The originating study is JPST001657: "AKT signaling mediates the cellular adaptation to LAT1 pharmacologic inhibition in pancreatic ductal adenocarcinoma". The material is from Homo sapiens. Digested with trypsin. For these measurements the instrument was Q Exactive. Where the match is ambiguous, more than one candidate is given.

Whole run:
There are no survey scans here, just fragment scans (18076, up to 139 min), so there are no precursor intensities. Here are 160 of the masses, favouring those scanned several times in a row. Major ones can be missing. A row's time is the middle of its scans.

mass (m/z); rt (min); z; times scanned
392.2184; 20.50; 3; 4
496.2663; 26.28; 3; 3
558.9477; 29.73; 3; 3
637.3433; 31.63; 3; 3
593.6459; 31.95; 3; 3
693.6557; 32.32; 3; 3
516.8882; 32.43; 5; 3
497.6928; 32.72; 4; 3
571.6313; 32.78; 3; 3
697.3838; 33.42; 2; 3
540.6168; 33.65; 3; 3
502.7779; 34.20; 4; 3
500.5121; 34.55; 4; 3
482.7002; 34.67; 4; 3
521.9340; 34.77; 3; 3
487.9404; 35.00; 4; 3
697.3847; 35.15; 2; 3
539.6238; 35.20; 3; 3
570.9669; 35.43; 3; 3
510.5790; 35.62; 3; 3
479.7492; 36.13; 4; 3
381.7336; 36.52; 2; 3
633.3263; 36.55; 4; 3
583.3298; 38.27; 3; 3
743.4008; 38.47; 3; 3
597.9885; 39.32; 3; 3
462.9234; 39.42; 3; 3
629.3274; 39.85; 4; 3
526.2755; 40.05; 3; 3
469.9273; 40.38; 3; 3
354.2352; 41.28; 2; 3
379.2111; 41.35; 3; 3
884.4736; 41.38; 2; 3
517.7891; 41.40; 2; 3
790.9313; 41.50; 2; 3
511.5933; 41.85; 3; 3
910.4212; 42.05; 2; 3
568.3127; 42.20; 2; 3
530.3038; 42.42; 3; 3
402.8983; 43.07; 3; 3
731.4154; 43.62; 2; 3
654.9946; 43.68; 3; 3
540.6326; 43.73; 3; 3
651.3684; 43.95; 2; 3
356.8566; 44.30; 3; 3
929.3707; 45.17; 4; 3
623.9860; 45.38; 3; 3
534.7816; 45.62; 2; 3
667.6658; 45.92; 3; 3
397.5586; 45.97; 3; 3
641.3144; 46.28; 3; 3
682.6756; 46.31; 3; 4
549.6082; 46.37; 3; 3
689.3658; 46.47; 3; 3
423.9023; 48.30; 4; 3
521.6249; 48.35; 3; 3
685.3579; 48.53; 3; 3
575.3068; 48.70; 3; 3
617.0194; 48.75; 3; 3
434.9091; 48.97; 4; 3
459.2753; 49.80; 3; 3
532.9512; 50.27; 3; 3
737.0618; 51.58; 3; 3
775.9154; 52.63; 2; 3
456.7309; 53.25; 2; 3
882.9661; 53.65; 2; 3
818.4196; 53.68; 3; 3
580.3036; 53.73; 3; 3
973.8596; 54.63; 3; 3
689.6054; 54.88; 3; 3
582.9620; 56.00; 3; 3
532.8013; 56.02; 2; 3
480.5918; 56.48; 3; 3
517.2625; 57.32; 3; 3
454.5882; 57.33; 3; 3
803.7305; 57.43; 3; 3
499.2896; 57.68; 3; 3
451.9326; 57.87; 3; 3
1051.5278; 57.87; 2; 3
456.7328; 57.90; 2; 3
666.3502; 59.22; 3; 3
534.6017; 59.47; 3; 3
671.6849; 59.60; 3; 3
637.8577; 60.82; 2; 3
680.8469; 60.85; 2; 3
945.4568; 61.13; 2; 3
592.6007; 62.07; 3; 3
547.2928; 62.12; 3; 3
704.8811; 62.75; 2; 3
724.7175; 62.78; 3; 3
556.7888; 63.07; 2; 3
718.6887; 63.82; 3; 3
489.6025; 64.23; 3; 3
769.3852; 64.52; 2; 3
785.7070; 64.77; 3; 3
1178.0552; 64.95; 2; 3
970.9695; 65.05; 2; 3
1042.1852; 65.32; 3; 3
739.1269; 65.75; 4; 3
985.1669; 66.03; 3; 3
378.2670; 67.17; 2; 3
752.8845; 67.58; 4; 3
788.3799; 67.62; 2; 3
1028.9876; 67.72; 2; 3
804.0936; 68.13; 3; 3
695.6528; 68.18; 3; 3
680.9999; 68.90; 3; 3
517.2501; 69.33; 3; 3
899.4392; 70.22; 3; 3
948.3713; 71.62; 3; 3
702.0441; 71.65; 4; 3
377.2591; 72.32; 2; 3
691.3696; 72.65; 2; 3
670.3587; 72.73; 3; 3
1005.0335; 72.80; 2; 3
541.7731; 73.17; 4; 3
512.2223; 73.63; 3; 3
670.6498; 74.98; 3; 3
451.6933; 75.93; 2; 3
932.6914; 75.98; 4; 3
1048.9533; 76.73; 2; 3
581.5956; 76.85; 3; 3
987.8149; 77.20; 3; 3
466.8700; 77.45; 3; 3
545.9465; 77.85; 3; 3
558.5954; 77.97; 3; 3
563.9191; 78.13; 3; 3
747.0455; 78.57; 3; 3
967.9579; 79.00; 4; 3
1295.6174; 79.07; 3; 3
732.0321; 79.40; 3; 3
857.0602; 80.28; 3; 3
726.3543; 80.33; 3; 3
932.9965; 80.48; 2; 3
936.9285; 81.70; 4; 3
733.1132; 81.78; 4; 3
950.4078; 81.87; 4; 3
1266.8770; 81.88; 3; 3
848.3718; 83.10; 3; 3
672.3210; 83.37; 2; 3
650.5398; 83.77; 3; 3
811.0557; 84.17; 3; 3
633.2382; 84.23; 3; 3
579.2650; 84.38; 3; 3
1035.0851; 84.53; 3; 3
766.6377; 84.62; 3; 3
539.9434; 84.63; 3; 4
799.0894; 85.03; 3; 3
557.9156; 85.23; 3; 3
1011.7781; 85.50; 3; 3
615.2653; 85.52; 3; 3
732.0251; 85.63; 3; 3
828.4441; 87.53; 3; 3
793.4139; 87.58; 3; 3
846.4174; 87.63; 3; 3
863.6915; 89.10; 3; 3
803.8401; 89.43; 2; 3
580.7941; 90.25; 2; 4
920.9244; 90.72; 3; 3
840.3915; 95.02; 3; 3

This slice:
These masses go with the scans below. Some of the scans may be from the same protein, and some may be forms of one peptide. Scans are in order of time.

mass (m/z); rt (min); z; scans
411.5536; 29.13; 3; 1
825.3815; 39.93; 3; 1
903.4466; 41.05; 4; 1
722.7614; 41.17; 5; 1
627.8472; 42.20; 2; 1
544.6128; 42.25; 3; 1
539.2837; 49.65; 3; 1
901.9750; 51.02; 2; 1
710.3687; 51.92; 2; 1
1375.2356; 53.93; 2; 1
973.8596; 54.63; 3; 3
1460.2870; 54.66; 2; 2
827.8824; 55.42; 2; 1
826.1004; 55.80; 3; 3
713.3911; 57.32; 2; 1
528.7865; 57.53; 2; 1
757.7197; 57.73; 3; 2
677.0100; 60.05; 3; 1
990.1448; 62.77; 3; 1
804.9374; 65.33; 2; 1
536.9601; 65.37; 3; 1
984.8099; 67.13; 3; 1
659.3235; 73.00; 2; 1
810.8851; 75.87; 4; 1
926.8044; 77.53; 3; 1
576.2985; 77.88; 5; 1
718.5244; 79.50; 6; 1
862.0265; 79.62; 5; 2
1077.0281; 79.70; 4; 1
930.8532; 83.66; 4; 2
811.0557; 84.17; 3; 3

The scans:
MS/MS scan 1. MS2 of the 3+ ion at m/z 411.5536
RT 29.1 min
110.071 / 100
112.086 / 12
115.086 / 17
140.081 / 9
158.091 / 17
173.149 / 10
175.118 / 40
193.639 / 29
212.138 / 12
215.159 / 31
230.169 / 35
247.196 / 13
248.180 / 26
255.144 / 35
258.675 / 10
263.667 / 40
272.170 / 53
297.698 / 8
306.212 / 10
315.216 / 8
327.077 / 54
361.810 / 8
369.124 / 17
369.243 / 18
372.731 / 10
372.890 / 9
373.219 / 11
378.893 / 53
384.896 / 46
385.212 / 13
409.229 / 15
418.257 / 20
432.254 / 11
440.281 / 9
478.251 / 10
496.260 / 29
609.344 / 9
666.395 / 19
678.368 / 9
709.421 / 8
Sequence: (+229.16)-RAS(+79.97)LSHPR
Probability correct: 99%
Other possibilities: none
Peak identities: 175.12 = y1+, 272.17 = y2+, 409.23 = y3+, 496.26 = y4+, 609.34 = y5+, 193.64 = b1++, 158.09 = y1-NH3+, 255.14 = y2-NH3+, 478.25 = y4-H2O+, 678.37 = y6-H3PO4+, 440.28 = b2-NH3+, 263.67 = b3-H3PO4++, 432.25 = b6-H3PO4++, 378.89 = p-H3PO4+++, 110.07 = immonium H, 112.09 = immonium R-NH3, 230.17 = tag ion

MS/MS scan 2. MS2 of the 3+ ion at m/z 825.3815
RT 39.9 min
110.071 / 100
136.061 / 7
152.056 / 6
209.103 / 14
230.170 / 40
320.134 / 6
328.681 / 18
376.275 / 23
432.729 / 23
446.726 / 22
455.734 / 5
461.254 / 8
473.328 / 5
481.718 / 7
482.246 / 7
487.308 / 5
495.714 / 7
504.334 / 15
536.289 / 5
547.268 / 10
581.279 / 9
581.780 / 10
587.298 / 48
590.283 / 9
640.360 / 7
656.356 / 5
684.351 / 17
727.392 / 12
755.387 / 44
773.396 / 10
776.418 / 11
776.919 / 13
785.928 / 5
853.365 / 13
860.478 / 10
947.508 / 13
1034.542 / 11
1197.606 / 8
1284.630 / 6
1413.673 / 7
Sequence: (+229.16)-GSSGS(+79.97)PAHAESYSSGGGGQQK(+229.16)
Probability correct: 98%
Other possibilities: none
Peak identities: 376.28 = y1+, 504.33 = y2+, 860.48 = y7+, 947.51 = y8+, 1034.54 = y9+, 1197.61 = y10+, 1284.63 = y11+, 1413.67 = y12+, 461.25 = b3+, 853.37 = b7+, 495.71 = b8++, 487.31 = y2-NH3+, 587.30 = b5-H3PO4+, 684.35 = b6-H3PO4+, 755.39 = b7-H3PO4+, 446.73 = b8-H3PO4++, 482.25 = b9-H3PO4++, 590.28 = b11-H3PO4++, 209.10 = internal-AH, 110.07 = immonium H, 230.17 = tag ion

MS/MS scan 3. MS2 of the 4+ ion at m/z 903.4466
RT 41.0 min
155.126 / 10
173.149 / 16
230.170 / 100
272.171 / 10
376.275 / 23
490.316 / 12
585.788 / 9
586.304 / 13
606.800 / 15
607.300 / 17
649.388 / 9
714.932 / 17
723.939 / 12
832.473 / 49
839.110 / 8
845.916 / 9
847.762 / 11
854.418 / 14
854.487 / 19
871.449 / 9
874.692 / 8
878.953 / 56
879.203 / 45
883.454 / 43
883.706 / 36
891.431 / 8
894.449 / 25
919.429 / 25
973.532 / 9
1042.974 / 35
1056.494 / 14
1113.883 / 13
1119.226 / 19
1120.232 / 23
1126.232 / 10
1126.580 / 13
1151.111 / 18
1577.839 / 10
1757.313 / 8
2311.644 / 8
Sequence: (+229.16)-GSQNSSEHRPPASSTSEDVK(+229.16)AS(+79.97)PSSANK(+229.16) at M+1
Probability correct: 60%
Other possibilities: (+229.16)-GSQNSSEHRPPASSTS(+79.97)EDVK(+229.16)ASPSSANK(+229.16) at M+1 (10%); (+229.16)-GSQNSSEHRPPAS(+79.97)STSEDVK(+229.16)ASPSSANK(+229.16) at M+1 (5%); (+229.16)-GSQNSSEHRPPASS(+79.97)TSEDVK(+229.16)ASPSSANK(+229.16) at M+1 (5%)
Peak identities for the first candidate: 376.28 = y1+, 490.32 = y2+, 832.47 = y6+, 919.43 = b7+, 1056.49 = b8+, 606.80 = b9++, 714.93 = y10-H3PO4++, 891.43 = a7+, 230.17 = tag ion, 607.30 = b9++ 13C

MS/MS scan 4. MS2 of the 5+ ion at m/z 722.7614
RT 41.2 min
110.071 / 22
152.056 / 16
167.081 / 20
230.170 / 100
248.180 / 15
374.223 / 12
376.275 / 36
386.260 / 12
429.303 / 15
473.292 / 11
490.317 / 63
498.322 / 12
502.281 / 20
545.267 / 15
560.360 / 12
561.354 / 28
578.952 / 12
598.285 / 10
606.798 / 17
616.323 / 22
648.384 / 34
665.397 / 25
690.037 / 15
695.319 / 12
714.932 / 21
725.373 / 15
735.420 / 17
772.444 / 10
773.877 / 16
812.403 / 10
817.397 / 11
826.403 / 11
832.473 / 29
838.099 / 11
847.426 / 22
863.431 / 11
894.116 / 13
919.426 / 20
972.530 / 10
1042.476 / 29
Sequence: (+229.16)-GSQNSSEHRPPASSTSEDVK(+229.16)AS(+79.97)PSSANK(+229.16)
Probability correct: 99%
Other possibilities: none
Peak identities: 376.28 = y1+, 490.32 = y2+, 561.35 = y3+, 648.38 = y4+, 735.42 = y5+, 832.47 = y6+, 374.22 = b2+, 502.28 = b3+, 616.32 = b4+, 919.43 = b7+, 606.80 = b9++, 826.40 = b14++, 1042.48 = b18++, 695.32 = b18+++, 847.43 = b20+++, 473.29 = y2-NH3+, 972.53 = y8-H3PO4+, 665.40 = y9-H3PO4++, 714.93 = y10-H3PO4++, 772.44 = y11-H3PO4++, 598.29 = b9-NH3++, 773.88 = b13-H2O++, 817.40 = b14-H2O++, 429.30 = internal-K(+229.16)A, 110.07 = immonium H, 230.17 = tag ion

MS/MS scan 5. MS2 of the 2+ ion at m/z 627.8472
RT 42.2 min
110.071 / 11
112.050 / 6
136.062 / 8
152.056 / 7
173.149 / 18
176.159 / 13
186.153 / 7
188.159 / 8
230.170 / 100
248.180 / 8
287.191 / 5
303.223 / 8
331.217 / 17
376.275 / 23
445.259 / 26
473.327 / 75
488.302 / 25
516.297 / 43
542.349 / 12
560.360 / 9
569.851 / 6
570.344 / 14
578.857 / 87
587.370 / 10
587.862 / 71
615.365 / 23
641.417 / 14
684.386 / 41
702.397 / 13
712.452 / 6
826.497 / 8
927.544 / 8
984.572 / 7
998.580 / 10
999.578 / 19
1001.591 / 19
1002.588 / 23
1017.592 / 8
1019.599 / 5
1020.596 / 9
Sequence: (+229.16)-TNAVS(+79.97)PK(+229.16)
Probability correct: 99%
Other possibilities: none
Peak identities: 376.28 = y1+, 473.33 = y2+, 331.22 = b1+, 445.26 = b2+, 516.30 = b3+, 615.37 = b4+, 542.35 = y3-H3PO4+, 641.42 = y4-H3PO4+, 712.45 = y5-H3PO4+, 826.50 = y6-H3PO4+, 684.39 = b5-H3PO4+, 303.22 = a1+, 488.30 = a3+, 587.37 = a4+, 578.86 = p-H3PO4++, 230.17 = tag ion

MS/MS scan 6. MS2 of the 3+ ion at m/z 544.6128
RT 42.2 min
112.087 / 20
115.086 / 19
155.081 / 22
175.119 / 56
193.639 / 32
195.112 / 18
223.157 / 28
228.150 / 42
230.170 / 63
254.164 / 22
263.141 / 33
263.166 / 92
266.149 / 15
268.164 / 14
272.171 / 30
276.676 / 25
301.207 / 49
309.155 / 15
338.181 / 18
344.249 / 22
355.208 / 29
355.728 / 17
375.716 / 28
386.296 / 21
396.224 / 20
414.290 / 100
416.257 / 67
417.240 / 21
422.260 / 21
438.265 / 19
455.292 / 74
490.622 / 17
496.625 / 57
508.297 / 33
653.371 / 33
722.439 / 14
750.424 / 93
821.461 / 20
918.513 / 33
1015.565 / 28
Sequence: (+229.16)-RS(+79.97)PPAPGLQPM(+15.99)R
Probability correct: 90%
Other possibilities: none
Peak identities: 175.12 = y1+, 193.64 = b1++, 355.21 = y3-CH4SO+, 653.37 = y6-CH4SO+, 750.42 = y7-CH4SO+, 821.46 = y8-CH4SO+, 918.51 = y9-CH4SO+, 1015.57 = y10-CH4SO+, 455.29 = b2-H3PO4+, 228.15 = b2-H3PO4++, 276.68 = b3-H3PO4++, 112.09 = immonium R-NH3, 230.17 = tag ion

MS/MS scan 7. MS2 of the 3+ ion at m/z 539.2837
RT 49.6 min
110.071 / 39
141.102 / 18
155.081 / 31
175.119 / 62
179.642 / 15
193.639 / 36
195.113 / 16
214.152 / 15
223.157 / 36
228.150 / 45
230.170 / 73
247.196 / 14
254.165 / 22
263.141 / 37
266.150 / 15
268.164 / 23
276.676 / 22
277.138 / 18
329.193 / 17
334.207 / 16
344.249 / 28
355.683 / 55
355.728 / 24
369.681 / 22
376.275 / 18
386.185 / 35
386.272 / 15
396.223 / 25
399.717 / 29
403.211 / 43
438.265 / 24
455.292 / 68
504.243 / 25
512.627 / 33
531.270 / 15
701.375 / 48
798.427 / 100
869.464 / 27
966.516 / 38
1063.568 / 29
Sequence: (+229.16)-RS(+79.97)PPAPGLQPMR
Probability correct: 99%
Other possibilities: none
Peak identities: 175.12 = y1+, 403.21 = y3+, 531.27 = y4+, 701.38 = y6+, 798.43 = y7+, 399.72 = y7++, 869.46 = y8+, 966.52 = y9+, 1063.57 = y10+, 386.27 = b1+, 193.64 = b1++, 277.14 = b2++, 386.19 = y3-NH3+, 455.29 = b2-H3PO4+, 228.15 = b2-H3PO4++, 276.68 = b3-H3PO4++, 155.08 = internal-PG, 195.11 = internal-PP, 266.15 = internal-PPA, 268.16 = internal-PGL, 396.22 = internal-PGLQ, 230.17 = tag ion

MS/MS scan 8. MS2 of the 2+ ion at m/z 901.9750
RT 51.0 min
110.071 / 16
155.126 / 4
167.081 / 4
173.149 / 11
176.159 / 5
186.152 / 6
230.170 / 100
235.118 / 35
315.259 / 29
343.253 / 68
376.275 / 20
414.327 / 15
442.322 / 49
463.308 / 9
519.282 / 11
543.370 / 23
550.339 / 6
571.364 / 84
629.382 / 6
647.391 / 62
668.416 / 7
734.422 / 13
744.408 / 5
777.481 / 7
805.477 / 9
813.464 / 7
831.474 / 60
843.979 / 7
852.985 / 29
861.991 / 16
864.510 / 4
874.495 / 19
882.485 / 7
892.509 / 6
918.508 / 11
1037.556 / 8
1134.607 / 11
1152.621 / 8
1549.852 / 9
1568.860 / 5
Sequence: (+229.16)-LVEPHS(+79.97)PSPSSK(+229.16)
Probability correct: 99%
Other possibilities: none
Peak identities: 376.28 = y1+, 463.31 = y2+, 550.34 = y3+, 647.39 = y4+, 734.42 = y5+, 831.47 = y6+, 343.25 = b1+, 442.32 = b2+, 571.36 = b3+, 668.42 = b4+, 805.48 = b5+, 629.38 = y4-H2O+, 813.46 = y6-H2O+, 1037.56 = y8-H3PO4+, 519.28 = y8-H3PO4++, 1134.61 = y9-H3PO4+, 874.50 = b6-H3PO4+, 315.26 = a1+, 414.33 = a2+, 543.37 = a3+, 777.48 = a5+, 852.99 = p-H3PO4++, 235.12 = internal-PH, 110.07 = immonium H, 230.17 = tag ion

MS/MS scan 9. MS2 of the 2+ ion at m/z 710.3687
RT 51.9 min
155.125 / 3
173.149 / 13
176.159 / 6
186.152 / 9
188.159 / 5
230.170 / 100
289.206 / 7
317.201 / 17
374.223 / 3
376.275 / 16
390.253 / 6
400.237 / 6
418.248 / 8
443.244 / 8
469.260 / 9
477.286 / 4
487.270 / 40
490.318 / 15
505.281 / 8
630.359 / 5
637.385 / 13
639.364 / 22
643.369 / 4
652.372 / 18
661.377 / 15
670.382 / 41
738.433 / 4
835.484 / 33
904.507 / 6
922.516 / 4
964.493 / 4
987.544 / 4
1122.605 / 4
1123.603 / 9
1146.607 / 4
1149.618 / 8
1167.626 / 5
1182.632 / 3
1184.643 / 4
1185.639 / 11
Sequence: (+229.16)-STS(+79.97)PTFNK(+229.16)
Probability correct: 90%
Other possibilities: (+229.16)-ST(+79.97)SPTFNK(+229.16) (10%)
Peak identities for the first candidate: 376.28 = y1+, 490.32 = y2+, 637.39 = y3+, 738.43 = y4+, 835.48 = y5+, 317.20 = b1+, 418.25 = b2+, 904.51 = y6-H3PO4+, 400.24 = b2-H2O+, 487.27 = b3-H3PO4+, 289.21 = a1+, 390.25 = a2+, 661.38 = p-H3PO4++, 230.17 = tag ion

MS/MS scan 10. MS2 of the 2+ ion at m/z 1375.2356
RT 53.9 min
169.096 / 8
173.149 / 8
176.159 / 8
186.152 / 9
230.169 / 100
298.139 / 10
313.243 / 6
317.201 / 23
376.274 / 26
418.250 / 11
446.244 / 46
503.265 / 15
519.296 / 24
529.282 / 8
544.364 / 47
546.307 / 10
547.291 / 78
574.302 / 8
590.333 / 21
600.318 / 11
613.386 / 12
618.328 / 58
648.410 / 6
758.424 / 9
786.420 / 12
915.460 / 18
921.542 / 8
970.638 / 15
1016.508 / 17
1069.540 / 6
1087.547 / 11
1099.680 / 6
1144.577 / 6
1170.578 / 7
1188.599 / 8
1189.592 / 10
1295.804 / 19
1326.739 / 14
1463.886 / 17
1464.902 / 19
Sequence: (+229.16)-SETAPAETATPAPVEK(+229.16)S(+79.97)PAK(+229.16)
Probability correct: 99%
Other possibilities: none
Peak identities: 376.27 = y1+, 544.36 = y3+, 317.20 = b1+, 446.24 = b2+, 547.29 = b3+, 618.33 = b4+, 786.42 = b6+, 915.46 = b7+, 1016.51 = b8+, 1087.55 = b9+, 1188.60 = b10+, 613.39 = y4-H3PO4+, 970.64 = y5-H3PO4+, 1099.68 = y6-H3PO4+, 1295.80 = y8-H3PO4+, 1463.89 = y10-H3PO4+, 529.28 = b3-H2O+, 600.32 = b4-H2O+, 1069.54 = b9-H2O+, 1170.58 = b10-H2O+, 418.25 = a2+, 519.30 = a3+, 590.33 = a4+, 758.42 = a6+, 169.10 = internal-AP, 298.14 = internal-PAE, 230.17 = tag ion, 1189.59 = b10+ 13C

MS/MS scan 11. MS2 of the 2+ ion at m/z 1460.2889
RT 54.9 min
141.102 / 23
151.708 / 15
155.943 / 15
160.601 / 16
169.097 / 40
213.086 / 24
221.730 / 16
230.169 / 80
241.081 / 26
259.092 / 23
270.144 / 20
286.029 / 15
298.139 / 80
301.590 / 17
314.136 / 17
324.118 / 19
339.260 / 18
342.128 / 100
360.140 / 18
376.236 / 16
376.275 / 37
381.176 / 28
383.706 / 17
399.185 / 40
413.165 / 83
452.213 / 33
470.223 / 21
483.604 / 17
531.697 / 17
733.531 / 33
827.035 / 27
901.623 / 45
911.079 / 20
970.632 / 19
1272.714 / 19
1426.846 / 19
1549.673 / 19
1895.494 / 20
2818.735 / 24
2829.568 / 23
Sequence: (+42.01)-SETAPAETATPAPVEK(+229.16)S(+79.97)PAK(+229.16)K(+229.16)
Probability correct: 90%
Other possibilities: none
Peak identities: 376.28 = y1+, 733.53 = y2+, 901.62 = y4+, 259.09 = b2+, 360.14 = b3+, 911.08 = y11-H3PO4++, 241.08 = b2-H2O+, 342.13 = b3-H2O+, 413.17 = b4-H2O+, 270.14 = internal-TAP, 298.14 = internal-PAE, 399.19 = internal-ETAP, 470.22 = internal-PAETA, 230.17 = tag ion

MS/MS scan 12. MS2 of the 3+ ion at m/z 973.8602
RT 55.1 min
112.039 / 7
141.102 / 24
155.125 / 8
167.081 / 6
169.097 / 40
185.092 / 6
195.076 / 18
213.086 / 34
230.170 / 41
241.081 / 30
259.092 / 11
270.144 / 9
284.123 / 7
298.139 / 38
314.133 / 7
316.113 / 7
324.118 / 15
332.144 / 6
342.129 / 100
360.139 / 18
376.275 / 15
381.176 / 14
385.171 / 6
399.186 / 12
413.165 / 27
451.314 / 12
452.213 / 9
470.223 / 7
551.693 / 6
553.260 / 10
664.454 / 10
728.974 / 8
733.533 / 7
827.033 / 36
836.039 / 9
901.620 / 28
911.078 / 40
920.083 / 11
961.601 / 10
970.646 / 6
Same neutral mass as scan 11, at another charge and at about the same time. Recurring here: that scan's b2+, b3+, y1+, y2+ and y4+.
Sequence: (+42.01)-SETAPAETATPAPVEK(+229.16)S(+79.97)PAK(+229.16)K(+229.16)
Probability correct: 99%
Other possibilities: none
Peak identities: 376.28 = y1+, 733.53 = y2+, 901.62 = y4+, 451.31 = y4++, 259.09 = b2+, 360.14 = b3+, 970.65 = y5-H3PO4+, 664.45 = y6-H3PO4++, 728.97 = y7-H3PO4++, 827.03 = y9-H3PO4++, 911.08 = y11-H3PO4++, 961.60 = y12-H3PO4++, 241.08 = b2-H2O+, 342.13 = b3-H2O+, 413.17 = b4-H2O+, 332.14 = a3+, 141.10 = internal-AP-CO, 169.10 = internal-AP, 270.14 = internal-TAP, 298.14 = internal-PAE, 399.19 = internal-ETAP, 470.22 = internal-PAETA, 230.17 = tag ion

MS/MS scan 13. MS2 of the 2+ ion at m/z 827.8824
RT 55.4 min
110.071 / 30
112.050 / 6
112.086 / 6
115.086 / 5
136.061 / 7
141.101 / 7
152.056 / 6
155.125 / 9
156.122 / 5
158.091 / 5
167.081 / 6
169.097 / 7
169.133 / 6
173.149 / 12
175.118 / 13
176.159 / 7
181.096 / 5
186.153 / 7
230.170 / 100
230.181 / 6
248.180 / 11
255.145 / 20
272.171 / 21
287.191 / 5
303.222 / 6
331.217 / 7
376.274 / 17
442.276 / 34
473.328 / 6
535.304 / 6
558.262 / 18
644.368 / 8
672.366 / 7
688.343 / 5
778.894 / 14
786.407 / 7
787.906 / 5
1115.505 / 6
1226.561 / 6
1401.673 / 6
Sequence: (+229.16)-TFGHNT(+79.97)MDAVPR
Probability correct: 99%
Other possibilities: none
Peak identities: 175.12 = y1+, 272.17 = y2+, 442.28 = y4+, 688.34 = y6+, 331.22 = b1+, 535.30 = b3+, 672.37 = b4+, 786.41 = b5+, 158.09 = y1-NH3+, 255.15 = y2-NH3+, 1226.56 = y11-H3PO4+, 1115.51 = b8-H3PO4+, 558.26 = b8-H3PO4++, 303.22 = a1+, 644.37 = a4+, 778.89 = p-H3PO4++, 110.07 = immonium H, 112.09 = immonium R-NH3, 230.17 = tag ion

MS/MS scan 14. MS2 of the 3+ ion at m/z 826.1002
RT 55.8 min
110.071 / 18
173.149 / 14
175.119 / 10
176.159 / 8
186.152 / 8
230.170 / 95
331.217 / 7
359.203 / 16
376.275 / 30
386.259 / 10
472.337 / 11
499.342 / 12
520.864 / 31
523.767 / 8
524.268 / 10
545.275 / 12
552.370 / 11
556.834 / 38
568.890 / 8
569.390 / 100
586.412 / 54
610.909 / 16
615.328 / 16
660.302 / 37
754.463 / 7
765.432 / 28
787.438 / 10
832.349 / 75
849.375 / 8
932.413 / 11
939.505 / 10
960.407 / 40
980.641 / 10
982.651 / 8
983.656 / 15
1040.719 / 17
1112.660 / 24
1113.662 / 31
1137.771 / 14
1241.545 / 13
Sequence: (+229.16)-EGEDGDQPTT(+79.97)PPK(+229.16)PLK(+229.16)
Probability correct: 95%
Other possibilities: none
Peak identities: 376.28 = y1+, 586.41 = y3+, 472.34 = y4++, 1040.72 = y5+, 520.86 = y5++, 1137.77 = y6+, 569.39 = y6++, 545.28 = b3+, 660.30 = b4+, 832.35 = b6+, 960.41 = b7+, 610.91 = y7-H3PO4++, 1241.55 = b10-H3PO4+, 331.22 = a1+, 932.41 = a7+, 552.37 = internal-PPK(+229.16), 230.17 = tag ion

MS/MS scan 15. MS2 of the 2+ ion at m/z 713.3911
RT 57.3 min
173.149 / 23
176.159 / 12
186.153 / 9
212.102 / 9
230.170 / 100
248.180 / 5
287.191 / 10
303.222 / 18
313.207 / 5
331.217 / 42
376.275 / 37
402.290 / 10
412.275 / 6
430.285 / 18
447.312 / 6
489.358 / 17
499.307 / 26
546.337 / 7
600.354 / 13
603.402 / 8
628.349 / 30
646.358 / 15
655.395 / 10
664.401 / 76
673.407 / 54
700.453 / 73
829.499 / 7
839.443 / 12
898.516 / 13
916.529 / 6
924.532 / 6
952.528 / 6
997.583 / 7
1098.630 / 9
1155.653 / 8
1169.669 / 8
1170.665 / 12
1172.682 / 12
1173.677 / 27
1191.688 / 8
Sequence: (+229.16)-TVS(+79.97)EPNLK(+229.16)
Probability correct: 99%
Other possibilities: none
Peak identities: 376.28 = y1+, 489.36 = y2+, 603.40 = y3+, 700.45 = y4+, 829.50 = y5+, 331.22 = b1+, 430.29 = b2+, 898.52 = y6-H3PO4+, 997.58 = y7-H3PO4+, 412.28 = b2-H2O+, 499.31 = b3-H3PO4+, 628.35 = b4-H3PO4+, 839.44 = b6-H3PO4+, 952.53 = b7-H3PO4+, 303.22 = a1+, 402.29 = a2+, 664.40 = p-H3PO4++, 212.10 = internal-PN, 230.17 = tag ion

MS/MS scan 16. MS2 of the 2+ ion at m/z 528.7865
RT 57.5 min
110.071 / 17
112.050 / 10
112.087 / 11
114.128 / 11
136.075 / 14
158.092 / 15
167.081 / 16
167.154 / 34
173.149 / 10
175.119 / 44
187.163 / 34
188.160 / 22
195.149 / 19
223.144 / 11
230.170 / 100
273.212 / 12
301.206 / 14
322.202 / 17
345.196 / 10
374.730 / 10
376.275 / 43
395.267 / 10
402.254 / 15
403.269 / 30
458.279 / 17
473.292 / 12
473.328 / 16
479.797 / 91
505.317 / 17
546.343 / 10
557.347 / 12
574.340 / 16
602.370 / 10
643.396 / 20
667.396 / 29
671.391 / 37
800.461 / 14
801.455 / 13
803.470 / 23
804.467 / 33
Sequence: (+229.16)-ATLSS(+79.97)IR
Probability correct: 90%
Other possibilities: (+229.16)-ATLS(+79.97)SIR (5%)
Peak identities for the first candidate: 175.12 = y1+, 301.21 = b1+, 402.25 = b2+, 602.37 = b4+, 158.09 = y1-NH3+, 557.35 = y5-H3PO4+, 671.39 = b5-H3PO4+, 273.21 = a1+, 479.80 = p-H3PO4++, 112.09 = immonium R-NH3, 230.17 = tag ion

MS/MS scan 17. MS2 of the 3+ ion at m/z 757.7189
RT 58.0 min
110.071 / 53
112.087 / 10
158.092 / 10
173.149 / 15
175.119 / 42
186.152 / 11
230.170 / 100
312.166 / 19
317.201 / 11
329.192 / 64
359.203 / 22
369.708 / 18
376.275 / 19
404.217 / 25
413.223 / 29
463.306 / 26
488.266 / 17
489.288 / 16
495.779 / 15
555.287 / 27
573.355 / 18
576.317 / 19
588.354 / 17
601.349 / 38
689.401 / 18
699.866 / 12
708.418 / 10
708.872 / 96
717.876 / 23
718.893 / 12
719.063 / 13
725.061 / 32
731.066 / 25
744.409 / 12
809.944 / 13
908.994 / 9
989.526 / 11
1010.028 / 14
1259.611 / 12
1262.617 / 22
Sequence: (+229.16)-SGGGLHSVAEGVRLS(+79.97)PEPGR
Probability correct: 85%
Other possibilities: none
Peak identities: 175.12 = y1+, 329.19 = y3+, 555.29 = y5+, 317.20 = b1+, 488.27 = b4+, 601.35 = b5+, 369.71 = b6++, 413.22 = b7++, 718.89 = b13++, 158.09 = y1-NH3+, 312.17 = y3-NH3+, 404.22 = b7-H2O++, 809.94 = b15-H3PO4++, 573.36 = a5+, 725.06 = p-H3PO4+++, 110.07 = immonium H, 112.09 = immonium R-NH3, 230.17 = tag ion

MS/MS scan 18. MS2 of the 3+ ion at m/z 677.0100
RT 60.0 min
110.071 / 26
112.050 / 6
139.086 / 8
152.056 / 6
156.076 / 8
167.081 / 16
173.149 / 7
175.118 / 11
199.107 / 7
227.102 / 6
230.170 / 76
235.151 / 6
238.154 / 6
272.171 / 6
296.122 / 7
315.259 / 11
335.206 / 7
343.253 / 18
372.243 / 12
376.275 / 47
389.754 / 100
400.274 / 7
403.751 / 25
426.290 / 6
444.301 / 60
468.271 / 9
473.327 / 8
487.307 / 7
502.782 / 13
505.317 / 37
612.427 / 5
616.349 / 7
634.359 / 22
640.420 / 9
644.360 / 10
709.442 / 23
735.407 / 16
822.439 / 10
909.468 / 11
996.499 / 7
Sequence: (+229.16)-LTPVS(+79.97)PESSSTEEK(+229.16)
Probability correct: 99%
Other possibilities: none
Peak identities: 376.28 = y1+, 505.32 = y2+, 634.36 = y3+, 735.41 = y4+, 822.44 = y5+, 909.47 = y6+, 996.50 = y7+, 343.25 = b1+, 444.30 = b2+, 640.42 = b4+, 487.31 = y2-H2O+, 616.35 = y3-H2O+, 426.29 = b2-H2O+, 709.44 = b5-H3PO4+, 315.26 = a1+, 612.43 = a4+, 199.11 = internal-TP, 227.10 = internal-PE, 230.17 = tag ion

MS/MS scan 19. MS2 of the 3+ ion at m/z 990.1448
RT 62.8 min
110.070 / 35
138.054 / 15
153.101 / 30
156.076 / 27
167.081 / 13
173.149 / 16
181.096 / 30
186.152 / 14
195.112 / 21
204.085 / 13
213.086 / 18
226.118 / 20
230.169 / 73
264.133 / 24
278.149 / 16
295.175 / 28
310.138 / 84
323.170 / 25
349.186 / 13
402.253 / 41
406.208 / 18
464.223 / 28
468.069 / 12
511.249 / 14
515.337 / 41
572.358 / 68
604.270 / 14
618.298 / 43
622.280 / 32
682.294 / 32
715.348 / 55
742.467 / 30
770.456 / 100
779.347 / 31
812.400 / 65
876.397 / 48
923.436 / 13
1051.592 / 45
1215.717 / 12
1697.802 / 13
Sequence: (+229.16)-ATLGPTPTT(+79.97)PPQPPDPSQPPPGPM(+15.99)QH
Probability correct: 50%
Other possibilities: (+229.16)-ATLGPTPT(+79.97)TPPQPPDPSQPPPGPM(+15.99)QH (25%); (+229.16)-ATLGPTPTTPPQPPDPS(+79.97)QPPPGPM(+15.99)QH (10%)
Peak identities for the first candidate: 156.08 = y1+, 682.29 = y6+, 779.35 = y7+, 876.40 = y8+, 402.25 = b2+, 515.34 = b3+, 572.36 = b4+, 770.46 = b6+, 464.22 = y4-CH4SO+, 618.30 = y6-CH4SO+, 715.35 = y7-CH4SO+, 812.40 = y8-CH4SO+, 1051.59 = b9-H3PO4+, 742.47 = a6+, 310.14 = internal-PPD, 323.17 = internal-PPQ, 349.19 = internal-PPPG, 622.28 = internal-PPDPSQ, 110.07 = immonium H, 230.17 = tag ion

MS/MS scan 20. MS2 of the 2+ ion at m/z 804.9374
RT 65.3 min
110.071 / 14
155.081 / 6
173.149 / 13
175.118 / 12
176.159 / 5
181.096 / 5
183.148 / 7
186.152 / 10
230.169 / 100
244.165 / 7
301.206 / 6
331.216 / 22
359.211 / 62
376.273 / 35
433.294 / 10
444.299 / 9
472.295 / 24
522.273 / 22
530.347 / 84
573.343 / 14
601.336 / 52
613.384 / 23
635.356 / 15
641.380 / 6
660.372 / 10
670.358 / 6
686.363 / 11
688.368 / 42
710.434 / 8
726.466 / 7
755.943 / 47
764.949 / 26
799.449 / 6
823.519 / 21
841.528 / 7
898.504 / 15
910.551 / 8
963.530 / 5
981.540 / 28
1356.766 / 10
Sequence: (+229.16)-ELESPLT(+79.97)PGK(+229.16)
Probability correct: 99%
Other possibilities: none
Peak identities: 376.27 = y1+, 433.29 = y2+, 530.35 = y3+, 359.21 = b1+, 472.30 = b2+, 601.34 = b3+, 688.37 = b4+, 898.50 = b6+, 613.38 = y4-H3PO4+, 726.47 = y5-H3PO4+, 823.52 = y6-H3PO4+, 910.55 = y7-H3PO4+, 670.36 = b4-H2O+, 981.54 = b7-H3PO4+, 331.22 = a1+, 444.30 = a2+, 573.34 = a3+, 660.37 = a4+, 755.94 = p-H3PO4++, 155.08 = internal-PG, 230.17 = tag ion

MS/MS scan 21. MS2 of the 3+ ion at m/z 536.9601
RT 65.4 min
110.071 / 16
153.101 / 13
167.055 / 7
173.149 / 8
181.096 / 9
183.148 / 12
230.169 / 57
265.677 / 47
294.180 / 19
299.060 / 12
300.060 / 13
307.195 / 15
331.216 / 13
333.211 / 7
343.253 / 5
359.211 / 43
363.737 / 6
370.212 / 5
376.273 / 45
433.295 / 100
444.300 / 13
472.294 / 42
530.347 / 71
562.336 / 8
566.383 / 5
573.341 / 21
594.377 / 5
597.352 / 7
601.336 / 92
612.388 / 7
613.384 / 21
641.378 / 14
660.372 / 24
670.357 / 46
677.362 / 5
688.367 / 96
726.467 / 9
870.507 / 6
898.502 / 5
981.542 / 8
Same neutral mass as scan 20, at another charge and at about the same time. Recurring here: that scan's b1+, b2+, b3+, b4+, b6+, y1+, y2+ and y3+.
Sequence: (+229.16)-ELESPLT(+79.97)PGK(+229.16)
Probability correct: 99%
Other possibilities: none
Peak identities: 376.27 = y1+, 433.30 = y2+, 530.35 = y3+, 265.68 = y3++, 359.21 = b1+, 472.29 = b2+, 601.34 = b3+, 688.37 = b4+, 898.50 = b6+, 613.38 = y4-H3PO4+, 307.20 = y4-H3PO4++, 726.47 = y5-H3PO4+, 363.74 = y5-H3PO4++, 670.36 = b4-H2O+, 981.54 = b7-H3PO4+, 331.22 = a1+, 444.30 = a2+, 573.34 = a3+, 660.37 = a4+, 870.51 = a6+, 230.17 = tag ion

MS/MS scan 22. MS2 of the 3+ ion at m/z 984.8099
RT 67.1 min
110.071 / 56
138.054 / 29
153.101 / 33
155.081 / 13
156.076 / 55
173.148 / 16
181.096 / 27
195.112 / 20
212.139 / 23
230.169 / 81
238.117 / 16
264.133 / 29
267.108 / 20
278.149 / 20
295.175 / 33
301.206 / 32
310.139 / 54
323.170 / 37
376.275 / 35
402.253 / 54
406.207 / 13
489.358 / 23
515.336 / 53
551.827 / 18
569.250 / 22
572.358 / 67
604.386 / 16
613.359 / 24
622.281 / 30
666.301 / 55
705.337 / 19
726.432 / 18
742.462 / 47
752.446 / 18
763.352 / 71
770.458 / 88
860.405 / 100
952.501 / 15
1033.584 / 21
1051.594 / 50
Sequence: (+229.16)-ATLGPTPTT(+79.97)PPQPPDPSQPPPGPMQH
Probability correct: 55%
Other possibilities: (+229.16)-ATLGPTPT(+79.97)TPPQPPDPSQPPPGPMQH (25%); (+229.16)-ATLGPTPTTPPQPPDPS(+79.97)QPPPGPMQH (5%)
Peak identities for the first candidate: 156.08 = y1+, 569.25 = y5+, 666.30 = y6+, 763.35 = y7+, 860.41 = y8+, 301.21 = b1+, 402.25 = b2+, 515.34 = b3+, 572.36 = b4+, 770.46 = b6+, 267.11 = y2-NH3+, 752.45 = b6-H2O+, 1051.59 = b9-H3PO4+, 742.46 = a6+, 155.08 = internal-GP, 195.11 = internal-PP, 310.14 = internal-PPD, 323.17 = internal-PPQ, 622.28 = internal-PPDPSQ, 110.07 = immonium H, 230.17 = tag ion

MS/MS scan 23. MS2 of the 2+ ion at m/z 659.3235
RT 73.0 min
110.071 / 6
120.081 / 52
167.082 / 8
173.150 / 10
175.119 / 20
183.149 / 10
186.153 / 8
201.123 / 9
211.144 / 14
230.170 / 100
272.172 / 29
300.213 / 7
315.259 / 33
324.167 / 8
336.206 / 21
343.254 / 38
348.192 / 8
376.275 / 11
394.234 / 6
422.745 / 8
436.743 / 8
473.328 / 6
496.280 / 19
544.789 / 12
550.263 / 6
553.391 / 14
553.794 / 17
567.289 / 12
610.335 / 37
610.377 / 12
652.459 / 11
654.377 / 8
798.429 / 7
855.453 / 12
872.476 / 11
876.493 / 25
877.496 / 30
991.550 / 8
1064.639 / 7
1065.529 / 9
Sequence: (+229.16)-IRGDGSGFS(+79.97)L
Probability correct: 90%
Other possibilities: none
Peak identities: 343.25 = b1+, 872.48 = b7+, 436.74 = b7++, 201.12 = y2-H3PO4+, 348.19 = y3-H3PO4+, 654.38 = b4-NH3+, 798.43 = b6-NH3+, 855.45 = b7-NH3+, 544.79 = b9-H3PO4++, 315.26 = a1+, 610.34 = p-H3PO4++, 120.08 = immonium F, 230.17 = tag ion

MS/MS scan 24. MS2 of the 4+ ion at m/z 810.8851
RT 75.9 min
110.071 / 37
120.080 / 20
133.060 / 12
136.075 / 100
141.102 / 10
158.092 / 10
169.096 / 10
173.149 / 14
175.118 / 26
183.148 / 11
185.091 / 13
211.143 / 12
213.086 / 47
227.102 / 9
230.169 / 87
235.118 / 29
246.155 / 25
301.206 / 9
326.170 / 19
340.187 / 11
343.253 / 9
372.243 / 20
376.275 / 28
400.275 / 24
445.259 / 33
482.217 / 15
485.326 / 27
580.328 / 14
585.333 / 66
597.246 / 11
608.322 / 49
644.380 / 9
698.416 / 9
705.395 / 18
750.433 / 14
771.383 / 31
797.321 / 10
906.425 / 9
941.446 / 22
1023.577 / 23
Sequence: (+229.16)-SQYYS(+79.97)TVGGSHPHSEQYPDLLPLEAR
Probability correct: 30%
Other possibilities: (+229.16)-SQYYSTVGGSHPHSEQY(+79.97)PDLLPLEAR (20%); (+229.16)-SQYYST(+79.97)VGGSHPHSEQYPDLLPLEAR (15%); (+229.16)-SQYYSTVGGSHPHS(+79.97)EQYPDLLPLEAR (10%)
Peak identities for the first candidate: 175.12 = y1+, 246.16 = y2+, 585.33 = y5+, 698.42 = y6+, 1023.58 = y9+, 445.26 = b2+, 608.32 = b3+, 771.38 = b4+, 158.09 = y1-NH3+, 941.45 = b6-H3PO4+, 580.33 = a3+, 183.15 = internal-LP-CO, 185.09 = internal-PD-CO, 211.14 = internal-LP, 213.09 = internal-PD, 235.12 = internal-HP, 326.17 = internal-PDL, 340.19 = internal-PLE, 110.07 = immonium H, 136.08 = immonium Y, 230.17 = tag ion

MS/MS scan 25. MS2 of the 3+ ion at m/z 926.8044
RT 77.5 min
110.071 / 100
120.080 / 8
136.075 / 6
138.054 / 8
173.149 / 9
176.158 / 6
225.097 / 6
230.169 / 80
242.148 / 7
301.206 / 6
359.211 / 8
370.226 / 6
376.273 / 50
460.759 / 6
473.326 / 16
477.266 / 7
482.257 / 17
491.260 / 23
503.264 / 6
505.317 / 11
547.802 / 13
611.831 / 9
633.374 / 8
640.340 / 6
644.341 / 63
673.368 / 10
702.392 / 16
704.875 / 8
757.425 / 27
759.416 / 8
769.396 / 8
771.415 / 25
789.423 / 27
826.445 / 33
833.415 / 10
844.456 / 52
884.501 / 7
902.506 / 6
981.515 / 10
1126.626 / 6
Sequence: (+229.16)-EGLDISHLQGQEELLSS(+79.97)QEK(+229.16)
Probability correct: 90%
Other possibilities: (+229.16)-EGLDISHLQGQEELLS(+79.97)SQEK(+229.16) (10%)
Peak identities for the first candidate: 376.27 = y1+, 505.32 = y2+, 633.37 = y3+, 359.21 = b1+, 644.34 = b4+, 757.43 = b5+, 844.46 = b6+, 981.52 = b7+, 491.26 = b7++, 547.80 = b8++, 611.83 = b9++, 640.34 = b10++, 833.42 = b13++, 702.39 = y4-H3PO4+, 789.42 = y5-H3PO4+, 902.51 = y6-H3PO4+, 826.45 = b6-H2O+, 482.26 = b7-H2O++, 225.10 = internal-SH, 242.15 = internal-LQ, 110.07 = immonium H, 230.17 = tag ion

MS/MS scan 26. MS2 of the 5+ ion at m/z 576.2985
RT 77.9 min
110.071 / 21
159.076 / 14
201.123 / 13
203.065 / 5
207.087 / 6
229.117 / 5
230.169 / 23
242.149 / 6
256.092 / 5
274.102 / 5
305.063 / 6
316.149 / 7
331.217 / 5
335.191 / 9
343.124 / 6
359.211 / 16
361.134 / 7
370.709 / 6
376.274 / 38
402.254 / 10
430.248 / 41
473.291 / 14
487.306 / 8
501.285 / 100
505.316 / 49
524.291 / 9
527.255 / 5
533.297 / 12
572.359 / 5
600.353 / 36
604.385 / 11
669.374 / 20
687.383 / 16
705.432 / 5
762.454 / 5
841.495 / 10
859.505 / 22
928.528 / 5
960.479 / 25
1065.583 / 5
Sequence: (+229.16)-EAAVSASDILQESAIHS(+79.97)PGTVEK(+229.16)
Probability correct: 99%
Other possibilities: none
Peak identities: 376.27 = y1+, 505.32 = y2+, 604.39 = y3+, 705.43 = y4+, 762.45 = y5+, 859.51 = y6+, 359.21 = b1+, 430.25 = b2+, 501.29 = b3+, 600.35 = b4+, 687.38 = b5+, 960.48 = b8+, 487.31 = y2-H2O+, 841.50 = y6-H2O+, 928.53 = y7-H3PO4+, 1065.58 = y8-H3PO4+, 533.30 = y8-H3PO4++, 669.37 = b5-H2O+, 331.22 = a1+, 402.25 = a2+, 473.29 = a3+, 572.36 = a4+, 159.08 = internal-SA, 201.12 = internal-TV, 203.07 = internal-SD, 229.12 = internal-DI, 242.15 = internal-LQ, 256.09 = internal-ASD-H2O, 274.10 = internal-ASD, 305.06 = internal-HS(+79.97), 316.15 = internal-SDI, 361.13 = internal-SASD, 110.07 = immonium H, 230.17 = tag ion

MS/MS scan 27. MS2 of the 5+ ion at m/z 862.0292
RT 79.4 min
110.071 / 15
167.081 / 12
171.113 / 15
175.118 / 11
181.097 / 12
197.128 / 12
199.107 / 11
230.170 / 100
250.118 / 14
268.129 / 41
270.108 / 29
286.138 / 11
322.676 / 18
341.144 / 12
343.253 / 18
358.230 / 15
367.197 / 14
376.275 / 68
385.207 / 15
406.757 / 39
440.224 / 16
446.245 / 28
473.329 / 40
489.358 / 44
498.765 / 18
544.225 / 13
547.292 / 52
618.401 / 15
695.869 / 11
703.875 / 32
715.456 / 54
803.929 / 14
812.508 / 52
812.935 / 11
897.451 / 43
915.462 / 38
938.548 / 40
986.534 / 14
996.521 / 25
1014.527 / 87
Sequence: (+229.16)-TDTPPSSVPTSVISTPSTEEIQSETPGDAQGS(+79.97)PPELK(+229.16) at M+1
Probability correct: 90%
Other possibilities: none
Peak identities: 376.28 = y1+, 489.36 = y2+, 618.40 = y3+, 715.46 = y4+, 358.23 = y4++, 812.51 = y5+, 406.76 = y5++, 446.25 = b2+, 547.29 = b3+, 915.46 = b7+, 1014.53 = b8+, 938.55 = y7-H3PO4+, 703.88 = y12-H3PO4++, 897.45 = b7-H2O+, 996.52 = b8-H2O+, 986.53 = a8+, 171.11 = internal-TP-CO, 181.10 = internal-TP-H2O, 197.13 = internal-VP, 199.11 = internal-TP, 268.13 = internal-PTS-H2O, 270.11 = internal-PGD, 286.14 = internal-PTS, 341.14 = internal-PGDA, 385.21 = internal-SVPT, 544.23 = internal-PSTEE, 230.17 = tag ion

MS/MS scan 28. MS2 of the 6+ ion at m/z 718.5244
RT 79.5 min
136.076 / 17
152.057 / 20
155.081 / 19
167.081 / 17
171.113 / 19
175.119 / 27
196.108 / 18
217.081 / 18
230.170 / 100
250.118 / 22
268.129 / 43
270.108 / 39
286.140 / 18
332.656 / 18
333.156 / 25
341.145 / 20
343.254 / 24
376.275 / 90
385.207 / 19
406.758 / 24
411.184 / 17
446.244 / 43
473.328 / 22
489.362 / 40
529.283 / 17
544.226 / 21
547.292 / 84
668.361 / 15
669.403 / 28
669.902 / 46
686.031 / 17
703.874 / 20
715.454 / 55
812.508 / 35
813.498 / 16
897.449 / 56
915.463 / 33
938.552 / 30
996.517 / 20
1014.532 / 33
Sequence: (+229.16)-TDTPPSSVPTSVISTPSTEEIQSETPGDAQGS(+79.97)PPELK(+229.16) at M+1
Probability correct: 90%
Other possibilities: none
Peak identities: 376.28 = y1+, 489.36 = y2+, 715.45 = y4+, 812.51 = y5+, 406.76 = y5++, 446.24 = b2+, 547.29 = b3+, 915.46 = b7+, 1014.53 = b8+, 938.55 = y7-H3PO4+, 703.87 = y12-H3PO4++, 529.28 = b3-H2O+, 897.45 = b7-H2O+, 996.52 = b8-H2O+, 155.08 = internal-PG, 217.08 = internal-DT, 268.13 = internal-PTS-H2O, 270.11 = internal-PGD, 286.14 = internal-PTS, 341.15 = internal-PGDA, 385.21 = internal-SVPT, 544.23 = internal-PSTEE, 230.17 = tag ion

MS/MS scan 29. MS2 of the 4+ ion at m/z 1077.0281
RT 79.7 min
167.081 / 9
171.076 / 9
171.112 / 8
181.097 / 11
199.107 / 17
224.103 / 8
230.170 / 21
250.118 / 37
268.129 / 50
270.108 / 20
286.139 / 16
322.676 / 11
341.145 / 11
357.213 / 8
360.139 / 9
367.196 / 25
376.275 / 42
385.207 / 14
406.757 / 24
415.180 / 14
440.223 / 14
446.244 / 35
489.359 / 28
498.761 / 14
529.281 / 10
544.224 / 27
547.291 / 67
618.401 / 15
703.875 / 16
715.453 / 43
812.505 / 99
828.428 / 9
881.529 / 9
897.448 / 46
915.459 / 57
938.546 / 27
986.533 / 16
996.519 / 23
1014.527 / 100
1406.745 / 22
Sequence: (+229.16)-TDTPPSSVPTSVISTPSTEEIQSETPGDAQGS(+79.97)PPELK(+229.16)
Probability correct: 90%
Other possibilities: none
Peak identities: 376.28 = y1+, 489.36 = y2+, 618.40 = y3+, 715.45 = y4+, 812.51 = y5+, 406.76 = y5++, 446.24 = b2+, 547.29 = b3+, 828.43 = b6+, 915.46 = b7+, 1014.53 = b8+, 881.53 = y6-H3PO4+, 938.55 = y7-H3PO4+, 1406.75 = y12-H3PO4+, 703.88 = y12-H3PO4++, 529.28 = b3-H2O+, 897.45 = b7-H2O+, 996.52 = b8-H2O+, 986.53 = a8+, 171.11 = internal-TP-CO, 181.10 = internal-TP-H2O, 199.11 = internal-TP, 268.13 = internal-PTS-H2O, 270.11 = internal-PGD, 286.14 = internal-PTS, 341.15 = internal-PGDA, 360.14 = internal-TEE, 385.21 = internal-SVPT, 415.18 = internal-PSTE, 544.22 = internal-PSTEE, 230.17 = tag ion

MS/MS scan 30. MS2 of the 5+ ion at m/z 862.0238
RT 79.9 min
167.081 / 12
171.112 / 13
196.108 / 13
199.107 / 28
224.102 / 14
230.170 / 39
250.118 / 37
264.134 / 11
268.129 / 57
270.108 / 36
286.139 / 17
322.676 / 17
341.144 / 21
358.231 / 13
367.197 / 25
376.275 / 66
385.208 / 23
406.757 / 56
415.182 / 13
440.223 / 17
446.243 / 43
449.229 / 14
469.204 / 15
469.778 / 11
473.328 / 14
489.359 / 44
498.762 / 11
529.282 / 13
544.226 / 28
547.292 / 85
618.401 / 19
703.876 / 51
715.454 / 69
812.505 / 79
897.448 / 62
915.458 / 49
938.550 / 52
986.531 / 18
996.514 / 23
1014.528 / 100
Sequence: (+229.16)-TDTPPSSVPTSVISTPSTEEIQSETPGDAQGS(+79.97)PPELK(+229.16) at M+1
Probability correct: 85%
Other possibilities: (+229.16)-TDTPPSSVPTSVISTPSTEEIQ(+0.98)SETPGDAQGS(+79.97)PPELK(+229.16) (5%)
Peak identities for the first candidate: 376.28 = y1+, 489.36 = y2+, 618.40 = y3+, 715.45 = y4+, 358.23 = y4++, 812.51 = y5+, 406.76 = y5++, 446.24 = b2+, 547.29 = b3+, 915.46 = b7+, 1014.53 = b8+, 938.55 = y7-H3PO4+, 469.78 = y7-H3PO4++, 703.88 = y12-H3PO4++, 529.28 = b3-H2O+, 897.45 = b7-H2O+, 996.51 = b8-H2O+, 986.53 = a8+, 171.11 = internal-TP-CO, 199.11 = internal-TP, 268.13 = internal-PTS-H2O, 270.11 = internal-PGD, 286.14 = internal-PTS, 341.14 = internal-PGDA, 385.21 = internal-SVPT, 415.18 = internal-PSTE, 469.20 = internal-PGDAQ, 544.23 = internal-PSTEE, 230.17 = tag ion

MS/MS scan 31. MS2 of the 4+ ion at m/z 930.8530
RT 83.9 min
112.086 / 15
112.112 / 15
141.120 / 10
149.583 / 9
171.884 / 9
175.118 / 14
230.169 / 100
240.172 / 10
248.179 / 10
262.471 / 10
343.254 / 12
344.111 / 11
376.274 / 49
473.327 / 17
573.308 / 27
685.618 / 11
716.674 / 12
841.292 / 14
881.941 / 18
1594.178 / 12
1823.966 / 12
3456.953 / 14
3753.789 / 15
Sequence: not identified

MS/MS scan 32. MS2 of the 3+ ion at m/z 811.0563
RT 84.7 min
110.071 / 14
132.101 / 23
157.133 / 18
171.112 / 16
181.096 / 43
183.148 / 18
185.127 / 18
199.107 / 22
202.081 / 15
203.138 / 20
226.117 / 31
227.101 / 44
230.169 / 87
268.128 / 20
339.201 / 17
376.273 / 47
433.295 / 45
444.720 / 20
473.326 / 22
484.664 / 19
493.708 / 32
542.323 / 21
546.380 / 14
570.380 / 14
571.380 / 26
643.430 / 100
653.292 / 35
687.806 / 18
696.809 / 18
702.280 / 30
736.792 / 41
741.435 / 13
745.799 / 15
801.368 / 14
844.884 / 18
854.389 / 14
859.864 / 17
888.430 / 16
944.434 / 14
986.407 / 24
Sequence: (+229.16)-RSSSS(+79.97)GDQSSDSLNSPTLLAL
Probability correct: 35%
Other possibilities: (+229.16)-RSS(+79.97)SSGDQSSDSLNSPTLLAL (20%); (+229.16)-RSSS(+79.97)SGDQSSDSLNSPTLLAL (20%); (+229.16)-RS(+79.97)SSSGDQSSDSLNSPTLLAL (15%)
Peak identities for the first candidate: 132.10 = y1+, 203.14 = y2+, 986.41 = b7+, 493.71 = b7++, 702.28 = b11++, 745.80 = b12++, 185.13 = y2-H2O+, 542.32 = b3-H2O+, 888.43 = b7-H3PO4+, 444.72 = b7-H3PO4++, 653.29 = b11-H3PO4++, 696.81 = b12-H3PO4++, 736.79 = b12-H2O++, 230.17 = tag ion

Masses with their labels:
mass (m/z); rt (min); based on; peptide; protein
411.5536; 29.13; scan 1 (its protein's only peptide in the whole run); (+229.16)-RAS(+79.97)LSHPR; GRN (rests on one peptide)
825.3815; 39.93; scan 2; (+229.16)-GSSGS(+79.97)PAHAESYSSGGGGQQK(+229.16); FOSL2
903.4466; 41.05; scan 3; (+229.16)-GSQNSSEHRPPASSTSEDVK(+229.16)AS(+79.97)PSSANK(+229.16) at M+1 (site uncertain); ZNF609
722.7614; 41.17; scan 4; (+229.16)-GSQNSSEHRPPASSTSEDVK(+229.16)AS(+79.97)PSSANK(+229.16); ZNF609
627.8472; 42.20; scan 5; (+229.16)-TNAVS(+79.97)PK(+229.16); DNMBP
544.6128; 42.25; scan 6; (+229.16)-RS(+79.97)PPAPGLQPM(+15.99)R; FOSL2
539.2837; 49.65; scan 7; (+229.16)-RS(+79.97)PPAPGLQPMR; FOSL2
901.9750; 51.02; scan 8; (+229.16)-LVEPHS(+79.97)PSPSSK(+229.16); ZNF609
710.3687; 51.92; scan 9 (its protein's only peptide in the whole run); (+229.16)-STS(+79.97)PTFNK(+229.16) (site uncertain); BRIP1 (rests on one peptide)
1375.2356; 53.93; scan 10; (+229.16)-SETAPAETATPAPVEK(+229.16)S(+79.97)PAK(+229.16); H1-5
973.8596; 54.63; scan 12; (+42.01)-SETAPAETATPAPVEK(+229.16)S(+79.97)PAK(+229.16)K(+229.16); H1-5
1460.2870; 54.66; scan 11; (+42.01)-SETAPAETATPAPVEK(+229.16)S(+79.97)PAK(+229.16)K(+229.16); H1-5
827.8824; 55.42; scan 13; (+229.16)-TFGHNT(+79.97)MDAVPR; SLC12A2
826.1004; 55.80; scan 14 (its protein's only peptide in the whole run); (+229.16)-EGEDGDQPTT(+79.97)PPK(+229.16)PLK(+229.16); LIG1 (rests on one peptide)
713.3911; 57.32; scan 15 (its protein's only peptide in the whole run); (+229.16)-TVS(+79.97)EPNLK(+229.16); HDAC7 (rests on one peptide)
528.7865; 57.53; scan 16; (+229.16)-ATLSS(+79.97)IR (site uncertain); RPL28
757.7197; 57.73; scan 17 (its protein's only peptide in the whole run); (+229.16)-SGGGLHSVAEGVRLS(+79.97)PEPGR; ZNHIT6 (rests on one peptide)
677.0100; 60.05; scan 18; (+229.16)-LTPVS(+79.97)PESSSTEEK(+229.16); SQSTM1
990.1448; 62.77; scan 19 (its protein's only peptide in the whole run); (+229.16)-ATLGPTPTT(+79.97)PPQPPDPSQPPPGPM(+15.99)QH (site uncertain); PPP1R11 (rests on one peptide)
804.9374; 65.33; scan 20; (+229.16)-ELESPLT(+79.97)PGK(+229.16); ZNF609
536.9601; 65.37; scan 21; (+229.16)-ELESPLT(+79.97)PGK(+229.16); ZNF609
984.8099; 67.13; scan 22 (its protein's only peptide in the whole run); (+229.16)-ATLGPTPTT(+79.97)PPQPPDPSQPPPGPMQH (site uncertain); PPP1R11 (rests on one peptide)
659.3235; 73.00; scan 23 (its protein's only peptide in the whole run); (+229.16)-IRGDGSGFS(+79.97)L; PARD6A (rests on one peptide)
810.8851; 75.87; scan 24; (+229.16)-SQYYS(+79.97)TVGGSHPHSEQYPDLLPLEAR (only a guess); DNMBP, if the peptide is right
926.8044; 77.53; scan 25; (+229.16)-EGLDISHLQGQEELLSS(+79.97)QEK(+229.16) (site uncertain); SLC12A2
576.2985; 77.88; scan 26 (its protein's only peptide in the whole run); (+229.16)-EAAVSASDILQESAIHS(+79.97)PGTVEK(+229.16); CUSTOS (rests on one peptide)
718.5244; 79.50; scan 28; (+229.16)-TDTPPSSVPTSVISTPSTEEIQSETPGDAQGS(+79.97)PPELK(+229.16) at M+1; CHAF1B
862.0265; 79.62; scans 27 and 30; (+229.16)-TDTPPSSVPTSVISTPSTEEIQSETPGDAQGS(+79.97)PPELK(+229.16) at M+1; CHAF1B
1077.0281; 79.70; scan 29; (+229.16)-TDTPPSSVPTSVISTPSTEEIQSETPGDAQGS(+79.97)PPELK(+229.16); CHAF1B
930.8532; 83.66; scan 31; unknown; -
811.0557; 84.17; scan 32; (+229.16)-RSSSS(+79.97)GDQSSDSLNSPTLLAL (site uncertain); FOSL2

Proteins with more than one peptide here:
- Scans 2, 6, 7 and 32: 3 peptides of Fos-related antigen 2 (FOSL2, P15408). These scans cover residues 15-35, 199-210 and 306-326 of its 326 residues.
- Scans 3, 4, 8, 20 and 21: 3 peptides of Zinc finger protein 609 (ZNF609, O15014). These scans cover residues 412-439, 571-582 and 740-749 of its 1411 residues.
- Scans 10, 11 and 12: 2 peptides of Histone H1.5 (H1-5, P16401). These scans cover residues 2-22 of its 226 residues.
- Scans 13 and 25: 2 peptides of Solute carrier family 12 member 2 (SLC12A2, P55011). These scans cover residues 212-223 and 924-943 of its 1212 residues.